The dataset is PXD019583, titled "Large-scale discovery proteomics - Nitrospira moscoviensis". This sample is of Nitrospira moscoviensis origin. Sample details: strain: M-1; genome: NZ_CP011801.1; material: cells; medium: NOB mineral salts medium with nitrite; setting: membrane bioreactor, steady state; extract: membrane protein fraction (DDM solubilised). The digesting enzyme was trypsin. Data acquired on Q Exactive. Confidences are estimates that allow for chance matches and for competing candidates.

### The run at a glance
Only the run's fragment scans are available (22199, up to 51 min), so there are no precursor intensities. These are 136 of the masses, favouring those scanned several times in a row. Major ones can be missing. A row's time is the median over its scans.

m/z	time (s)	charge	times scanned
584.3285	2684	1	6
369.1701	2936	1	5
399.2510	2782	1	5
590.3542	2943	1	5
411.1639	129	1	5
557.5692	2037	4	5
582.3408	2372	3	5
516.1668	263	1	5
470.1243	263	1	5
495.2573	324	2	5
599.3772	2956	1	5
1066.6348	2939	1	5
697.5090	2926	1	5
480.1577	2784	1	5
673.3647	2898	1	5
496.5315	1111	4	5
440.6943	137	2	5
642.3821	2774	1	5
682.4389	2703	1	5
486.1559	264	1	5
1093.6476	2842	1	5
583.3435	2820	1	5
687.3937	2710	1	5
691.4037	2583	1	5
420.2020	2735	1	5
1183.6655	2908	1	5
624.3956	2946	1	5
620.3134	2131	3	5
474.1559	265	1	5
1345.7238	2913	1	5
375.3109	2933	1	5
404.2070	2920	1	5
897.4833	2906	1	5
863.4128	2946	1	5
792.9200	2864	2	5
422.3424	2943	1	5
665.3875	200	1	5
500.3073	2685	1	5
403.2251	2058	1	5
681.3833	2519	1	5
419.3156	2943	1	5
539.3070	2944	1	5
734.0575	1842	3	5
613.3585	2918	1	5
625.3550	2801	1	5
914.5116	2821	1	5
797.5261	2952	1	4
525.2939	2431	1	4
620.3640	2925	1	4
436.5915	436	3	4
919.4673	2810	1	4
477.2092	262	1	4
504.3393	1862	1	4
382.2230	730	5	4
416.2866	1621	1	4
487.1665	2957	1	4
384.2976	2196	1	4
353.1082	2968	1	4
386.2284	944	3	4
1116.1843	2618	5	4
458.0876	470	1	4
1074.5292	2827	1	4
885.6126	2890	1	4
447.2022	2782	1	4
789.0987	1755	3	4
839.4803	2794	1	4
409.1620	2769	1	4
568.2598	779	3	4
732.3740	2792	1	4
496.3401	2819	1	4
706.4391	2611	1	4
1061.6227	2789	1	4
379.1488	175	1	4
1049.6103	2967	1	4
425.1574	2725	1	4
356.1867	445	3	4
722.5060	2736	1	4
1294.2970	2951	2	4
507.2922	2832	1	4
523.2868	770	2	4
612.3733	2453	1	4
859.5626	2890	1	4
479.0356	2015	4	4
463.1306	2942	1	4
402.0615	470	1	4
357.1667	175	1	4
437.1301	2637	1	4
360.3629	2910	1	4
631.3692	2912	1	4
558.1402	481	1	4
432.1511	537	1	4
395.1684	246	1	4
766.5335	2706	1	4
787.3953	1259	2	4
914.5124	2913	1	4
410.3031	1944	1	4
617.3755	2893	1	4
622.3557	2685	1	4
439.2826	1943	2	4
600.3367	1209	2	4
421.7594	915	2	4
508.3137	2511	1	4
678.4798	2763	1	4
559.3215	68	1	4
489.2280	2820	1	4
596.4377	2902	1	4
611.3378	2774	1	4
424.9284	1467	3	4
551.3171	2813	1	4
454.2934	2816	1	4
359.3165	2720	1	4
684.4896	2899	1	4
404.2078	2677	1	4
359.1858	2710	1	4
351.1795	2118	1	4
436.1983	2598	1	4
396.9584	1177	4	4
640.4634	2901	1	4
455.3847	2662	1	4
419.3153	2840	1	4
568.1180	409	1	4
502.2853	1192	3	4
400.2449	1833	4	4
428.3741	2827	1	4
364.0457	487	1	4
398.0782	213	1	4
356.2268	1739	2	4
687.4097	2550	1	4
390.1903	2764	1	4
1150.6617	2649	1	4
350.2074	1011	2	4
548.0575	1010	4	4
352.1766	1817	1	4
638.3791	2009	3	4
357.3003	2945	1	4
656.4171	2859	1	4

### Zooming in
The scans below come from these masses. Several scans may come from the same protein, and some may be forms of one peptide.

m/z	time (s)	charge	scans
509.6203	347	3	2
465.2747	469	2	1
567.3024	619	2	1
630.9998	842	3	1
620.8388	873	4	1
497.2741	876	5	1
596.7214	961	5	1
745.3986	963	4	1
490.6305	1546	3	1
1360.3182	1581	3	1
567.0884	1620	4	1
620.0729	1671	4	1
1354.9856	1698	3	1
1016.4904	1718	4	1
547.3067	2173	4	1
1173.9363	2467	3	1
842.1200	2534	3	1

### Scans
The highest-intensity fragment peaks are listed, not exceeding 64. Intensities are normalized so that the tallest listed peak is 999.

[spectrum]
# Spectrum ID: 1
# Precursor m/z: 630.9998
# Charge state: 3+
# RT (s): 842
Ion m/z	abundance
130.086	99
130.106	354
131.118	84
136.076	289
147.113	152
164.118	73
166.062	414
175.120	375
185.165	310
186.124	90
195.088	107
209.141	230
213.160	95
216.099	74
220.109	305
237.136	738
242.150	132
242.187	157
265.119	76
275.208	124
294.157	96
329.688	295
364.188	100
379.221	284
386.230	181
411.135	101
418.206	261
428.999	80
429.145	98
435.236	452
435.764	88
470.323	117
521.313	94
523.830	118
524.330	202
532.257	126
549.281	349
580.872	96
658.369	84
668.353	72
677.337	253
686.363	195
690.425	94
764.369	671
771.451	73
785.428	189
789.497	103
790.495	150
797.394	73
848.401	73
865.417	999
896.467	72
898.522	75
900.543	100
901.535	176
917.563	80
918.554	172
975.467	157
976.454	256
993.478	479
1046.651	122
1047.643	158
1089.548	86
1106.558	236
What it could be:
#1 VHGKTYVLQTSQNPYR (99%)
Annotated peaks: 136.076 = immonium Y; 175.120 = y1; 185.165 = internal VL-CO; 186.124 = internal GK; 195.088 = internal HG; 209.141 = a2; 213.160 = internal VL; 216.099 = internal SQ; 237.136 = b2; 242.150 = internal LQ; 265.119 = internal TY; 294.157 = b3; 364.188 = internal TYV; 418.206 = y3-NH3; 435.236 = y3; 532.257 = y4-NH3; 549.281 = y4; 658.369 = a6; 668.353 = b6-H2O; 677.337 = y5; 686.363 = b6; 764.369 = y6; 785.428 = b7; 848.401 = y7-NH3; 865.417 = y7; 896.467 = y15++; 898.522 = b8; 975.467 = y8-H2O; 976.454 = y8-NH3; 993.478 = y8; 1089.548 = y9-NH3; 1106.558 = y9

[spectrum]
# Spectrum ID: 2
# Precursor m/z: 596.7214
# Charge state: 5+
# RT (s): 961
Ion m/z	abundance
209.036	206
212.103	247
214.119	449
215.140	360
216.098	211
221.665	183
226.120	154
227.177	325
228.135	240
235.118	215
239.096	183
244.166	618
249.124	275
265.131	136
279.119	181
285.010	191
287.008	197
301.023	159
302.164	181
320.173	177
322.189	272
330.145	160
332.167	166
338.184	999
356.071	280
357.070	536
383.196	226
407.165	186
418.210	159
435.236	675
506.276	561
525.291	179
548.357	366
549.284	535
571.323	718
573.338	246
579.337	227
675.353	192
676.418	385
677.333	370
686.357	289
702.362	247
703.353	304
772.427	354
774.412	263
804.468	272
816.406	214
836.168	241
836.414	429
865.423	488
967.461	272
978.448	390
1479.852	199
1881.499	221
What it could be:
#1 TVHPAPPASTKVHGKTYVLQTSQNPYR isolated at M+2 (85%)
Annotated peaks: 302.164 = b6++; 320.173 = b3-H2O; 330.145 = internal SQN; 338.184 = b3; 418.210 = y3-NH3; 435.236 = b4; 506.276 = b5; 549.284 = y4; 677.333 = y5; 865.423 = y7

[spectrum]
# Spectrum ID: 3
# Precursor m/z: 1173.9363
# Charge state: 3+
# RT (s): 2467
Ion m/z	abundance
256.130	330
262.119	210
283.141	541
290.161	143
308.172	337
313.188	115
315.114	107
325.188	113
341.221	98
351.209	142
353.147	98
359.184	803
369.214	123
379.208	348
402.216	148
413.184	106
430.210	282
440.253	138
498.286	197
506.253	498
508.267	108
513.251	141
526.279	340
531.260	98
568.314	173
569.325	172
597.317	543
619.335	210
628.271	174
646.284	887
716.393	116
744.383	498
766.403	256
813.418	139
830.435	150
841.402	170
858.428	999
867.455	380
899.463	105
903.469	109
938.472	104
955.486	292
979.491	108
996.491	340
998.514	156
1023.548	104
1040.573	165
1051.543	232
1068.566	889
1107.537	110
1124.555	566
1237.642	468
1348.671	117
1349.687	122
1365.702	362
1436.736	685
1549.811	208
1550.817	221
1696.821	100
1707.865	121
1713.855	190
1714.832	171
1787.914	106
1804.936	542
What it could be:
#1 GLHAFAFNPIPANFTDPGTIAQLQETFIFWR (90%)
Annotated peaks: 256.130 = internal PGT; 283.141 = internal PAN; 290.161 = b3-H2O; 308.172 = b3; 313.188 = internal IAQ; 325.188 = internal NPI; 369.214 = internal PGTI; 379.208 = b4; 430.210 = internal AFNP; 440.253 = internal PGTIA; 498.286 = a5; 508.267 = y3; 526.279 = b5; 531.260 = internal PANFT; 568.314 = internal PGTIAQ; 569.325 = a6; 597.317 = b6; 646.284 = internal PANFTD; 716.393 = a7; 744.383 = b7; 830.435 = a8; 841.402 = b8-NH3; 858.428 = b8; 955.486 = b9; 998.514 = y7; 1040.573 = a10; 1051.543 = b10-NH3; 1068.566 = b10; 1696.821 = b16-NH3; 1713.855 = b16

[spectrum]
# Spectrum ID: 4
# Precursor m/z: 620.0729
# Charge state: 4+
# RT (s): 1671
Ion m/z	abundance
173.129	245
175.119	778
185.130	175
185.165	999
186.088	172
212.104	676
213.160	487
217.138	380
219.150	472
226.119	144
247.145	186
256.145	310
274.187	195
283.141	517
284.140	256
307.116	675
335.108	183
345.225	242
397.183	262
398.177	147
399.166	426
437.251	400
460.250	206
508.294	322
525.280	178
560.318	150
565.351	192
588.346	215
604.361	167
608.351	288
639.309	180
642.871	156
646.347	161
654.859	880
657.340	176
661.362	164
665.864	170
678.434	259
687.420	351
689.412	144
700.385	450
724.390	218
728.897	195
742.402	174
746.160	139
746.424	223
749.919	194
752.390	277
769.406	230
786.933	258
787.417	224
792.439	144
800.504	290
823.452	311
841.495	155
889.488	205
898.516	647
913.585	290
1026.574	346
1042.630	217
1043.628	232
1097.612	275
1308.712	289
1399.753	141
What it could be:
#1 LMKPNANPWDPNAQGYLKYVR isolated at M+2 (98%)
Annotated peaks: 175.119 = y1; 217.138 = a2; 274.187 = y2; 283.141 = internal PNA; 397.183 = internal PNAN; 399.166 = internal PWD; 437.251 = y3; 565.351 = y4; 646.347 = y11-NH3++; 654.859 = y11++; 678.434 = y5; 769.406 = b7; 841.495 = y6; 898.516 = y7; 1026.574 = y8; 1097.612 = y9; 1308.712 = y11

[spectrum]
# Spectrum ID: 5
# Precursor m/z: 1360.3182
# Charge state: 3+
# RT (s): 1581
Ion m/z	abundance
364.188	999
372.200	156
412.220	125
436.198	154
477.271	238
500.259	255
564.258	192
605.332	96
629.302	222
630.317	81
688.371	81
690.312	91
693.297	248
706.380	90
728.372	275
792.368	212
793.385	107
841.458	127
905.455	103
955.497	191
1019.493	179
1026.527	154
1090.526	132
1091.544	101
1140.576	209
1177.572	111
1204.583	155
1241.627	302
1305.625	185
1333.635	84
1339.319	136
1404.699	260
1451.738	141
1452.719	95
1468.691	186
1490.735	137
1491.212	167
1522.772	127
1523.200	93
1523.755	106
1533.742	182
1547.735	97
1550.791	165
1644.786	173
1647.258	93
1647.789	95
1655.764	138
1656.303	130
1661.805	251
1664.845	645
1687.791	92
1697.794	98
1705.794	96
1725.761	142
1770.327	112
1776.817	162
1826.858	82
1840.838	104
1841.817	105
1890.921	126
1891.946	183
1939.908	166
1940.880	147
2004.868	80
What it could be:
#1 TYVLQTSQNPYRVNPEGKYDQEYTNANIVEQGM(+15.99)GR (99%)
Annotated peaks: 364.188 = b3; 372.200 = y4-CH4SO; 412.220 = internal PEGK; 436.198 = y4; 477.271 = b4; 500.259 = y5-CH4SO; 564.258 = y5; 605.332 = b5; 629.302 = y6-CH4SO; 688.371 = b6-H2O; 690.312 = internal PEGKYD; 693.297 = y6; 706.380 = b6; 728.372 = y7-CH4SO; 792.368 = y7; 841.458 = y8-CH4SO; 905.455 = y8; 955.497 = y9-CH4SO; 1019.493 = y9; 1090.526 = y10; 1140.576 = y11-CH4SO; 1177.572 = b20++; 1204.583 = y11; 1241.627 = b21++; 1305.625 = y12; 1404.699 = y13-CH4SO; 1451.738 = b12; 1468.691 = y13; 1533.742 = y14-CH4SO; 1550.791 = b13; 1664.845 = b14; 1776.817 = y16-CH4SO; 1840.838 = y16; 1890.921 = b16

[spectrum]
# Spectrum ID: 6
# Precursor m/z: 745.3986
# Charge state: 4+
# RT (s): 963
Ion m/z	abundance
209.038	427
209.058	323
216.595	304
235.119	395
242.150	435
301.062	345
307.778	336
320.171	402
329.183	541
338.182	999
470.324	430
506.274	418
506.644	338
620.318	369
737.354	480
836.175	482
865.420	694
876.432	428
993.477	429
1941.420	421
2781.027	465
What it could be:
#1 TVHPAPPASTKVHGKTYVLQTSQNPYR isolated at M+1 (50%)
#2 TVHPAPPASTKVHGKTYVLQTSQNYPR isolated at M+1 (5%)
Two adjacent residues could be the other way round.
Annotated peaks for the first candidate: 320.171 = b3-H2O; 338.182 = b3; 506.274 = b5; 865.420 = y7; 993.477 = y8

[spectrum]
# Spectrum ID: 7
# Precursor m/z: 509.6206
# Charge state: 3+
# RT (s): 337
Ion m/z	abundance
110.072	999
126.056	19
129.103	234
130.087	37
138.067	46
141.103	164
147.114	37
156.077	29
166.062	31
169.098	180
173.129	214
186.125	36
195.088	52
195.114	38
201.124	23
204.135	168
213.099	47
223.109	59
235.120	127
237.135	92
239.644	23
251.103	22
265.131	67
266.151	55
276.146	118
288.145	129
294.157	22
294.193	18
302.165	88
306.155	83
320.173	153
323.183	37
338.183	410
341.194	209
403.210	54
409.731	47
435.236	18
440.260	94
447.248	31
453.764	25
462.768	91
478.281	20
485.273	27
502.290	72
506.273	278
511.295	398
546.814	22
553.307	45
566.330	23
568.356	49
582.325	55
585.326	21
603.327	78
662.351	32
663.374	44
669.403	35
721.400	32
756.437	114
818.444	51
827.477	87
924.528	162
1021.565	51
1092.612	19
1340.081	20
What it could be:
#1 TVHPAPPASTKVHGK (99%)
Annotated peaks: 110.072 = immonium H; 129.103 = y1-H2O; 130.087 = y1-NH3; 141.103 = internal PA-CO; 147.114 = y1; 169.098 = internal PA; 173.129 = a2; 186.125 = y2-H2O; 195.088 = internal HG; 195.114 = internal PP; 201.124 = b2; 204.135 = y2; 235.120 = internal HP; 237.135 = internal VH; 266.151 = internal PAP; 294.157 = internal VHG; 302.165 = b6++; 306.155 = internal HPA; 320.173 = b3-H2O; 323.183 = y3-H2O; 338.183 = b3; 341.194 = y3; 403.210 = internal HPAP; 435.236 = b4; 440.260 = y4; 453.764 = y9-H2O++; 462.768 = y9++; 478.281 = a5; 485.273 = internal PASTK; 502.290 = y10-H2O++; 506.273 = b5; 511.295 = y10++; 546.814 = y11++; 568.356 = y5; 582.325 = internal PPASTK; 585.326 = b12-NH3++; 603.327 = b6; 669.403 = y6; 756.437 = y7; 827.477 = y8; 924.528 = y9; 1092.612 = y11

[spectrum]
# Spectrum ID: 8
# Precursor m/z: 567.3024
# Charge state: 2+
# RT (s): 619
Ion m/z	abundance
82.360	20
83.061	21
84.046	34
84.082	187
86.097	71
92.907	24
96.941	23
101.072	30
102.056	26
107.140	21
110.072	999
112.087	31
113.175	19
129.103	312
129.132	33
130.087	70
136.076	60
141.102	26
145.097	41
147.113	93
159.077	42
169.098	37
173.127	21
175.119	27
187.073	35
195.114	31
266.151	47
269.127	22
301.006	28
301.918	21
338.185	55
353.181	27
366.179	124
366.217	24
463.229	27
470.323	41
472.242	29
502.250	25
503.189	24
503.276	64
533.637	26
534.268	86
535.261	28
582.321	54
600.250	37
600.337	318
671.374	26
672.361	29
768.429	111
What it could be:
#1 (+27.99)-TVHPAPPASTK (80%)
Annotated peaks: 84.082 = immonium K-NH3; 102.056 = a1; 110.072 = immonium H; 129.103 = y1-H2O; 130.087 = y1-NH3; 141.102 = internal PA-CO; 147.113 = y1; 159.077 = internal AS; 169.098 = internal PA; 195.114 = internal PP; 266.151 = internal PAP; 338.185 = a3; 353.181 = internal PPAS; 366.179 = b3; 463.229 = b4; 503.276 = y5; 534.268 = b5; 582.321 = y6-H2O; 600.337 = y6; 671.374 = y7; 768.429 = y8

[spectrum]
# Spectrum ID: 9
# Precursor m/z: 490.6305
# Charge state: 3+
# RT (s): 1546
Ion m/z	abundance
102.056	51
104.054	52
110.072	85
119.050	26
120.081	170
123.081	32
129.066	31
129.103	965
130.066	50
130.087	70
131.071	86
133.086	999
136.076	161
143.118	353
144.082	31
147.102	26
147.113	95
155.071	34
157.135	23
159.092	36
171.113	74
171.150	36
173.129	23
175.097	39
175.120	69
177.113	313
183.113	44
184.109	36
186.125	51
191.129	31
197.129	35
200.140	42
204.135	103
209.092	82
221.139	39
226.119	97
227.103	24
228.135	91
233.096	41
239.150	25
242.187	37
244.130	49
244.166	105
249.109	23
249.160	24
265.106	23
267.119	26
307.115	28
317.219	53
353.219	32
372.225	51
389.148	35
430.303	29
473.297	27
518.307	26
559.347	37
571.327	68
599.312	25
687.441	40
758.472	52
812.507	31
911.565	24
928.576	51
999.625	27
What it could be:
#1 DKGAVAGLAKELLGK (90%)
Annotated peaks: 102.056 = immonium E; 129.103 = y1-H2O; 130.087 = y1-NH3; 147.113 = y1; 186.125 = y2-H2O; 204.135 = y2; 226.119 = b2-H2O; 227.103 = b2-NH3; 244.130 = b2; 317.219 = y3; 430.303 = y4; 559.347 = y5; 599.312 = b7; 687.441 = y6; 758.472 = y7; 911.565 = y9-NH3; 928.576 = y9; 999.625 = y10

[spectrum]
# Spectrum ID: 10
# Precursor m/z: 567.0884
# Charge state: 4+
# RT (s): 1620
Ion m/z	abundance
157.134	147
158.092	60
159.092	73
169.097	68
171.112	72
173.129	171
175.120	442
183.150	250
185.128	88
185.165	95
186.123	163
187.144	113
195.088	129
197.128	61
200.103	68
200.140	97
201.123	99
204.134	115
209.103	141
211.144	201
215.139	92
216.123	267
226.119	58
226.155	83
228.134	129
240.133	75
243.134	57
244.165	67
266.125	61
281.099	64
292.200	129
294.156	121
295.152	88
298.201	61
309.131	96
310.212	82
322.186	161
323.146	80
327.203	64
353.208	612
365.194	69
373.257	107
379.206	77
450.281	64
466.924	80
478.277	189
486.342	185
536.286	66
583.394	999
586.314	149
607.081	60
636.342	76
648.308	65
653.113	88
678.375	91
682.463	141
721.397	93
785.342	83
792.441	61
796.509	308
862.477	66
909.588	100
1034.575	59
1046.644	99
What it could be:
#1 IAHGVIEAAKEVHINVPLVVR isolated at M+1 (99%)
Annotated peaks: 157.134 = a2; 158.092 = y1-NH3; 175.120 = y1; 183.150 = internal PL-CO; 185.128 = b2; 195.088 = internal HG; 197.128 = internal VP; 200.140 = internal AK; 209.103 = internal AH; 211.144 = internal PL; 215.139 = internal IE-CO; 228.134 = internal IN; 243.134 = internal IE; 266.125 = internal AHG; 292.200 = y5++; 294.156 = internal HGV; 310.212 = internal VPL; 322.186 = b3; 327.203 = internal INV; 365.194 = internal HIN; 373.257 = y3; 379.206 = b4; 450.281 = a5; 478.277 = b5; 486.342 = y4; 583.394 = y5; 678.375 = b13++; 682.463 = y6; 796.509 = y7; 862.477 = b9; 909.588 = y8; 1046.644 = y9

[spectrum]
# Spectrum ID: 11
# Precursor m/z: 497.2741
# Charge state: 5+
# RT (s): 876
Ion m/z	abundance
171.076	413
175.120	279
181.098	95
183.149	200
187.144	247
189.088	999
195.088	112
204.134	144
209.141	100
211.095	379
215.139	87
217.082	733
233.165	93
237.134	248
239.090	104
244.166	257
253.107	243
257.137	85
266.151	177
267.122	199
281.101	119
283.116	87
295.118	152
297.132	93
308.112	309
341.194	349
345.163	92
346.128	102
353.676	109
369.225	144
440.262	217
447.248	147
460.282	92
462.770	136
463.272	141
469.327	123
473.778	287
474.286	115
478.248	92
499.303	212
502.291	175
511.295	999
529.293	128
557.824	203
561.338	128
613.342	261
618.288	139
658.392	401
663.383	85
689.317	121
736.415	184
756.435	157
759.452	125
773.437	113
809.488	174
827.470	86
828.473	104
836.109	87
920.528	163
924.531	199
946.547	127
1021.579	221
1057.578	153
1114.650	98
What it could be:
#1 SEEPIELRTVHPAPPASTKVHGK isolated at M+2 (90%)
Annotated peaks: 189.088 = a2; 204.134 = y2; 217.082 = b2; 266.151 = internal PAP; 341.194 = y3; 346.128 = b3; 440.262 = y4; 462.770 = y9++; 463.272 = y9++ iso1; 502.291 = y10-H2O++; 511.295 = y10++; 756.435 = y7; 827.470 = y8; 828.473 = y8 iso1; 924.531 = y9; 1021.579 = y10

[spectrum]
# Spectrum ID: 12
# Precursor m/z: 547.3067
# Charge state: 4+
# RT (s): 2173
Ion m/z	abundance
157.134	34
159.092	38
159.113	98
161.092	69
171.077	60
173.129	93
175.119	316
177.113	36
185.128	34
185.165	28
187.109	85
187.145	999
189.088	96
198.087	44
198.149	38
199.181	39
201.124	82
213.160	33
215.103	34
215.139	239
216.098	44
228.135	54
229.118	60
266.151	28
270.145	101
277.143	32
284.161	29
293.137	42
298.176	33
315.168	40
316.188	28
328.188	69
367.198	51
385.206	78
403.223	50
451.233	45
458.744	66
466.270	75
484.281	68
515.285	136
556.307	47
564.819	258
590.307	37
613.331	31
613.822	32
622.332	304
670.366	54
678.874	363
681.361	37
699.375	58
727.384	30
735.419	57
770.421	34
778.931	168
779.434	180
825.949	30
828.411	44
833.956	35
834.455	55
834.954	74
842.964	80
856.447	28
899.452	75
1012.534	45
What it could be:
#1 TLTSVQSILDVLATHRFER (99%)
Annotated peaks: 157.134 = internal LA-CO; 159.113 = internal SV-CO; 161.092 = internal TS-CO; 171.077 = internal TS-H2O; 173.129 = internal SI-CO; 175.119 = y1; 185.128 = internal LA; 185.165 = internal VL-CO; 187.109 = internal SV; 187.145 = a2; 189.088 = internal TS; 198.087 = internal QS-H2O; 201.124 = internal SI; 213.160 = internal VL; 215.103 = internal DV; 215.139 = b2; 216.098 = internal QS; 228.135 = internal VQ; 229.118 = internal LD; 298.176 = b3-H2O; 315.168 = internal SVQ; 316.188 = b3; 328.188 = internal LDV; 385.206 = b4-H2O; 403.223 = b4; 451.233 = y3; 458.744 = y7++; 484.281 = b5-H2O; 515.285 = y8++; 556.307 = y9-NH3++; 564.819 = y9++; 590.307 = y4-NH3; 613.822 = y10-NH3++; 622.332 = y10++; 670.366 = y11-NH3++; 678.874 = y11++; 699.375 = b7-H2O; 735.419 = y12++; 770.421 = y13-NH3++; 778.931 = y13++; 779.434 = y13++ iso1; 828.411 = y6-NH3; 833.956 = y14-H2O++; 834.455 = y14-NH3++; 834.954 = y14-NH3++ iso1; 842.964 = y14++; 899.452 = y7-NH3; 1012.534 = y8-NH3

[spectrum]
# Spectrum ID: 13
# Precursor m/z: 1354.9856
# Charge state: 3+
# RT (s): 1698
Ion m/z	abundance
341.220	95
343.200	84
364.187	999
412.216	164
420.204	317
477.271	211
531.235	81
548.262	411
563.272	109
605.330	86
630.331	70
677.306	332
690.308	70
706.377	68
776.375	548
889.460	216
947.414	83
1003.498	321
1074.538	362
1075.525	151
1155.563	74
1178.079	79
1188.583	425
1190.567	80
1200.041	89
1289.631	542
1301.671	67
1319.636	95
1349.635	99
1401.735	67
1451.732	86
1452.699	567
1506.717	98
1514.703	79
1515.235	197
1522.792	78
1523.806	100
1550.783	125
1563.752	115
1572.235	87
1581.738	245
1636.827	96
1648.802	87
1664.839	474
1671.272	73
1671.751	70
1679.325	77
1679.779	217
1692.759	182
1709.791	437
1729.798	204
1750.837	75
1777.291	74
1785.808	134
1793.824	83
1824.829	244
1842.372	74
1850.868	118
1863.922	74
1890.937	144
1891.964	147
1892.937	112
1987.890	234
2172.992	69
Compared with scan 5, this peptide measures about 16.00 Da lighter. Recurring here: that scan's b3, b4, b5, b6, b12, b13, b14 and b16. Moved by the same mass: that scan's y4 to 420.204, y5 to 548.262, y6 to 677.306, y7 to 776.375, y8 to 889.460.
What it could be:
#1 TYVLQTSQNPYRVNPEGKYDQEYTNANIVEQGMGR (99%)
Annotated peaks: 341.220 = internal VLQ; 343.200 = internal LQT; 364.187 = b3; 420.204 = y4; 477.271 = b4; 531.235 = y5-NH3; 548.262 = y5; 605.330 = b5; 677.306 = y6; 690.308 = internal PEGKYD; 706.377 = b6; 776.375 = y7; 889.460 = y8; 1003.498 = y9; 1074.538 = y10; 1188.583 = y11; 1200.041 = y21++; 1289.631 = y12; 1451.732 = b12; 1452.699 = y13; 1514.703 = y26++; 1550.783 = b13; 1581.738 = y14; 1664.839 = b14; 1692.759 = y15-NH3; 1709.791 = y15; 1729.798 = y30++; 1793.824 = y31++; 1824.829 = y16; 1842.372 = b32-NH3++; 1850.868 = b32++; 1890.937 = b16; 1987.890 = y17; 2172.992 = y19

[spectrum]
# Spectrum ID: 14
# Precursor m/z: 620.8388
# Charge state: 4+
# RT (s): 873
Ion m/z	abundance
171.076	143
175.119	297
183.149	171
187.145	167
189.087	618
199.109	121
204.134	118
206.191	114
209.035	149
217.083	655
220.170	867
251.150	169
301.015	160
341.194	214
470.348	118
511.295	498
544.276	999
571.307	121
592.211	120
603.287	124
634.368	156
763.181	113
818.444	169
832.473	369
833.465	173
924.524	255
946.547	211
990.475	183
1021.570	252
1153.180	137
Compared with scan 7, this peptide measures about 953.49 Da heavier. Shared peaks include that scan's y2, y3, y9 and y10++.
What it could be:
#1 SEEPIELRTVHPAPPASTKVHGK (60%)
Annotated peaks: 189.087 = a2; 204.134 = y2; 217.083 = b2; 341.194 = y3; 511.295 = y10++; 818.444 = b15-H2O++; 833.465 = y16-NH3++; 924.524 = y9; 1021.570 = y10

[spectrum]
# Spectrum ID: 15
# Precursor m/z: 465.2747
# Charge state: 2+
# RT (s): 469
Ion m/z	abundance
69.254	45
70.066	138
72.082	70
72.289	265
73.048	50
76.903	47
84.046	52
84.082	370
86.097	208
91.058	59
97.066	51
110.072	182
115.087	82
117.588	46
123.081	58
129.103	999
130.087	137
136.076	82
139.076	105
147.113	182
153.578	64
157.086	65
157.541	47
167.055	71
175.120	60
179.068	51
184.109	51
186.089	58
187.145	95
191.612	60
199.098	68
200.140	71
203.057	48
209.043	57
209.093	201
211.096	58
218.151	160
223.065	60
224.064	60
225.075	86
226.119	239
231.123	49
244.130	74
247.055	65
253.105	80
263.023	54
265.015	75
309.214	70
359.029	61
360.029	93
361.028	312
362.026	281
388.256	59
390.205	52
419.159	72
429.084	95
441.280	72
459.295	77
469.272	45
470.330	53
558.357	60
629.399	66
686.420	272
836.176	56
Compared with scan 9, the neutral mass is about 540.33 Da lighter. Shared peaks include that scan's b2 and y1. Shifted by that mass: that scan's y10 to 459.295 (y5 here).
What it could be:
#1 DKGAVAGLAK (99%)
Annotated peaks: 72.082 = immonium V; 84.082 = immonium K-NH3; 86.097 = immonium L/I; 129.103 = y1-H2O; 130.087 = y1-NH3; 147.113 = y1; 200.140 = y2-H2O; 218.151 = y2; 226.119 = b2-H2O; 244.130 = b2; 388.256 = y4; 459.295 = y5; 558.357 = y6; 629.399 = y7; 686.420 = y8

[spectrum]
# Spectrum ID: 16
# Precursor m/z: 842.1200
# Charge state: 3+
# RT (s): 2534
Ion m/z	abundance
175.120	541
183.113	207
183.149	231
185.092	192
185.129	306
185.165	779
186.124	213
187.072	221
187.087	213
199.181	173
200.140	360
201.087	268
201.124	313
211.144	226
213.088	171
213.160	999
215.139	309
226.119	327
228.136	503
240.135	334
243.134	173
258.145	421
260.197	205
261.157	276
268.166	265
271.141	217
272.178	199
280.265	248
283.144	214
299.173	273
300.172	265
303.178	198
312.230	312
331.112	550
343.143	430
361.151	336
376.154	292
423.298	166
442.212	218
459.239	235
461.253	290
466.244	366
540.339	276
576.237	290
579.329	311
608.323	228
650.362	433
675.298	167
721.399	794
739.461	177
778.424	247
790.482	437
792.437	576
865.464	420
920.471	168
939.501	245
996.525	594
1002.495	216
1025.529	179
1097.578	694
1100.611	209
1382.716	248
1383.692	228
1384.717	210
What it could be:
#1 SSWLLALGGGVVGDITGFAAAIYQR isolated at M+2 (99%)
Annotated peaks: 175.120 = y1; 228.136 = internal LGG; 271.141 = internal GGGV; 299.173 = internal ALGG; 303.178 = y2; 343.143 = b3-H2O; 361.151 = b3; 466.244 = y3; 579.329 = y4; 650.362 = y5; 721.399 = y6; 792.437 = y7; 939.501 = y8; 996.525 = y9; 1097.578 = y10; 1382.716 = y13

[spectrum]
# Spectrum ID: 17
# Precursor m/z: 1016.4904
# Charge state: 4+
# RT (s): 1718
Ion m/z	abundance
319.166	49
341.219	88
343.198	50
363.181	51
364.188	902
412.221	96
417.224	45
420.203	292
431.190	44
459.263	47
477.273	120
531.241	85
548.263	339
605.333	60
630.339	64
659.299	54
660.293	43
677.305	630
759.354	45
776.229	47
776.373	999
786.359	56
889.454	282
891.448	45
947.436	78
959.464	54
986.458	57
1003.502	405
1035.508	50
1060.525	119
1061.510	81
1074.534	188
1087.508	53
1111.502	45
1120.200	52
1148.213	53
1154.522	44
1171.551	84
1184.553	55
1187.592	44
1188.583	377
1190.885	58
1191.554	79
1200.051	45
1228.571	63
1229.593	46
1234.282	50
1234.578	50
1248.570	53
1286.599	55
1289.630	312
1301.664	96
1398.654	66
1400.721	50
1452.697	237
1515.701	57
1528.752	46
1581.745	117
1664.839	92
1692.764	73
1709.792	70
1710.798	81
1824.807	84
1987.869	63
The same neutral mass as scan 13, in a different charge state and at about the same time. Recurring here: that scan's y11, y12, y13, y14, y15, y16, y17 and y21++.
What it could be:
#1 TYVLQTSQNPYRVNPEGKYDQEYTNANIVEQGMGR (99%)
Annotated peaks: 341.219 = internal VLQ; 343.198 = internal LQT; 363.181 = y3; 364.188 = b3; 412.221 = internal PEGK; 417.224 = internal PYR; 420.203 = y4; 431.190 = internal TSQN; 459.263 = b4-H2O; 477.273 = b4; 531.241 = y5-NH3; 548.263 = y5; 605.333 = b5; 630.339 = internal PYRVN; 659.299 = y6-H2O; 677.305 = y6; 759.354 = y7-NH3; 776.373 = y7; 889.454 = y8; 1003.502 = y9; 1035.508 = b9; 1074.534 = y10; 1171.551 = y11-NH3; 1188.583 = y11; 1200.051 = y21++; 1248.570 = y22-NH3++; 1289.630 = y12; 1452.697 = y13; 1581.745 = y14; 1664.839 = b14; 1692.764 = y15-NH3; 1709.792 = y15; 1710.798 = y15 iso1; 1824.807 = y16; 1987.869 = y17

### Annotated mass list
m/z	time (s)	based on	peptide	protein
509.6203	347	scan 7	TVHPAPPASTKVHGK	Putative monohem cytochrome c (A0A0K2GGE8)
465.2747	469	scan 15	DKGAVAGLAK	sucC
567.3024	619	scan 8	(+27.99)-TVHPAPPASTK (uncertain)	Putative monohem cytochrome c (A0A0K2GGE8), if the peptide is right
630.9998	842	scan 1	VHGKTYVLQTSQNPYR	Putative monohem cytochrome c (A0A0K2GGE8)
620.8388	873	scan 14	SEEPIELRTVHPAPPASTKVHGK (uncertain)	Putative monohem cytochrome c (A0A0K2GGE8), if the peptide is right
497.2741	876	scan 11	SEEPIELRTVHPAPPASTKVHGK isolated at M+2	Putative monohem cytochrome c (A0A0K2GGE8)
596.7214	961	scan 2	TVHPAPPASTKVHGKTYVLQTSQNPYR isolated at M+2	Putative monohem cytochrome c (A0A0K2GGE8)
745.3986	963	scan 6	TVHPAPPASTKVHGKTYVLQTSQNPYR isolated at M+1 (uncertain)	Putative monohem cytochrome c (A0A0K2GGE8), if the peptide is right
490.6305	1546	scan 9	DKGAVAGLAKELLGK	sucC
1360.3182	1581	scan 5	TYVLQTSQNPYRVNPEGKYDQEYTNANIVEQGM(+15.99)GR	Putative monohem cytochrome c (A0A0K2GGE8)
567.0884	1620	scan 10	IAHGVIEAAKEVHINVPLVVR isolated at M+1	sucC
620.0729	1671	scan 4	LMKPNANPWDPNAQGYLKYVR isolated at M+2	Putative monohem cytochrome c (A0A0K2GGE8)
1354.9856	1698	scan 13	TYVLQTSQNPYRVNPEGKYDQEYTNANIVEQGMGR	Putative monohem cytochrome c (A0A0K2GGE8)
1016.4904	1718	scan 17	TYVLQTSQNPYRVNPEGKYDQEYTNANIVEQGMGR	Putative monohem cytochrome c (A0A0K2GGE8)
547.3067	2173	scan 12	TLTSVQSILDVLATHRFER	aroB
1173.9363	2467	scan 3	GLHAFAFNPIPANFTDPGTIAQLQETFIFWR	Putative monohem cytochrome c (A0A0K2GGE8)
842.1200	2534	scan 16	SSWLLALGGGVVGDITGFAAAIYQR isolated at M+2	aroB

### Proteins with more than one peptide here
- Scans 1, 2, 3, 4, 5, 7, 11, 13 and 17: 7 peptides of Putative monohem cytochrome c (NITMOv2_3641, A0A0K2GGE8). These scans cover residues 165-243 and 265-295 of its 345 residues. Scans 6, 8 and 14 may belong here too.
- Scans 9, 10 and 15: 3 peptides of Succinate--CoA ligase [ADP-forming] subunit beta (sucC, A0A0K2G945). These scans cover residues 65-79 and 331-351 of its 392 residues.
- Scans 12 and 16: 2 peptides of 3-dehydroquinate synthase (aroB, A0A0K2G9M9). These scans cover residues 81-124 of its 376 residues.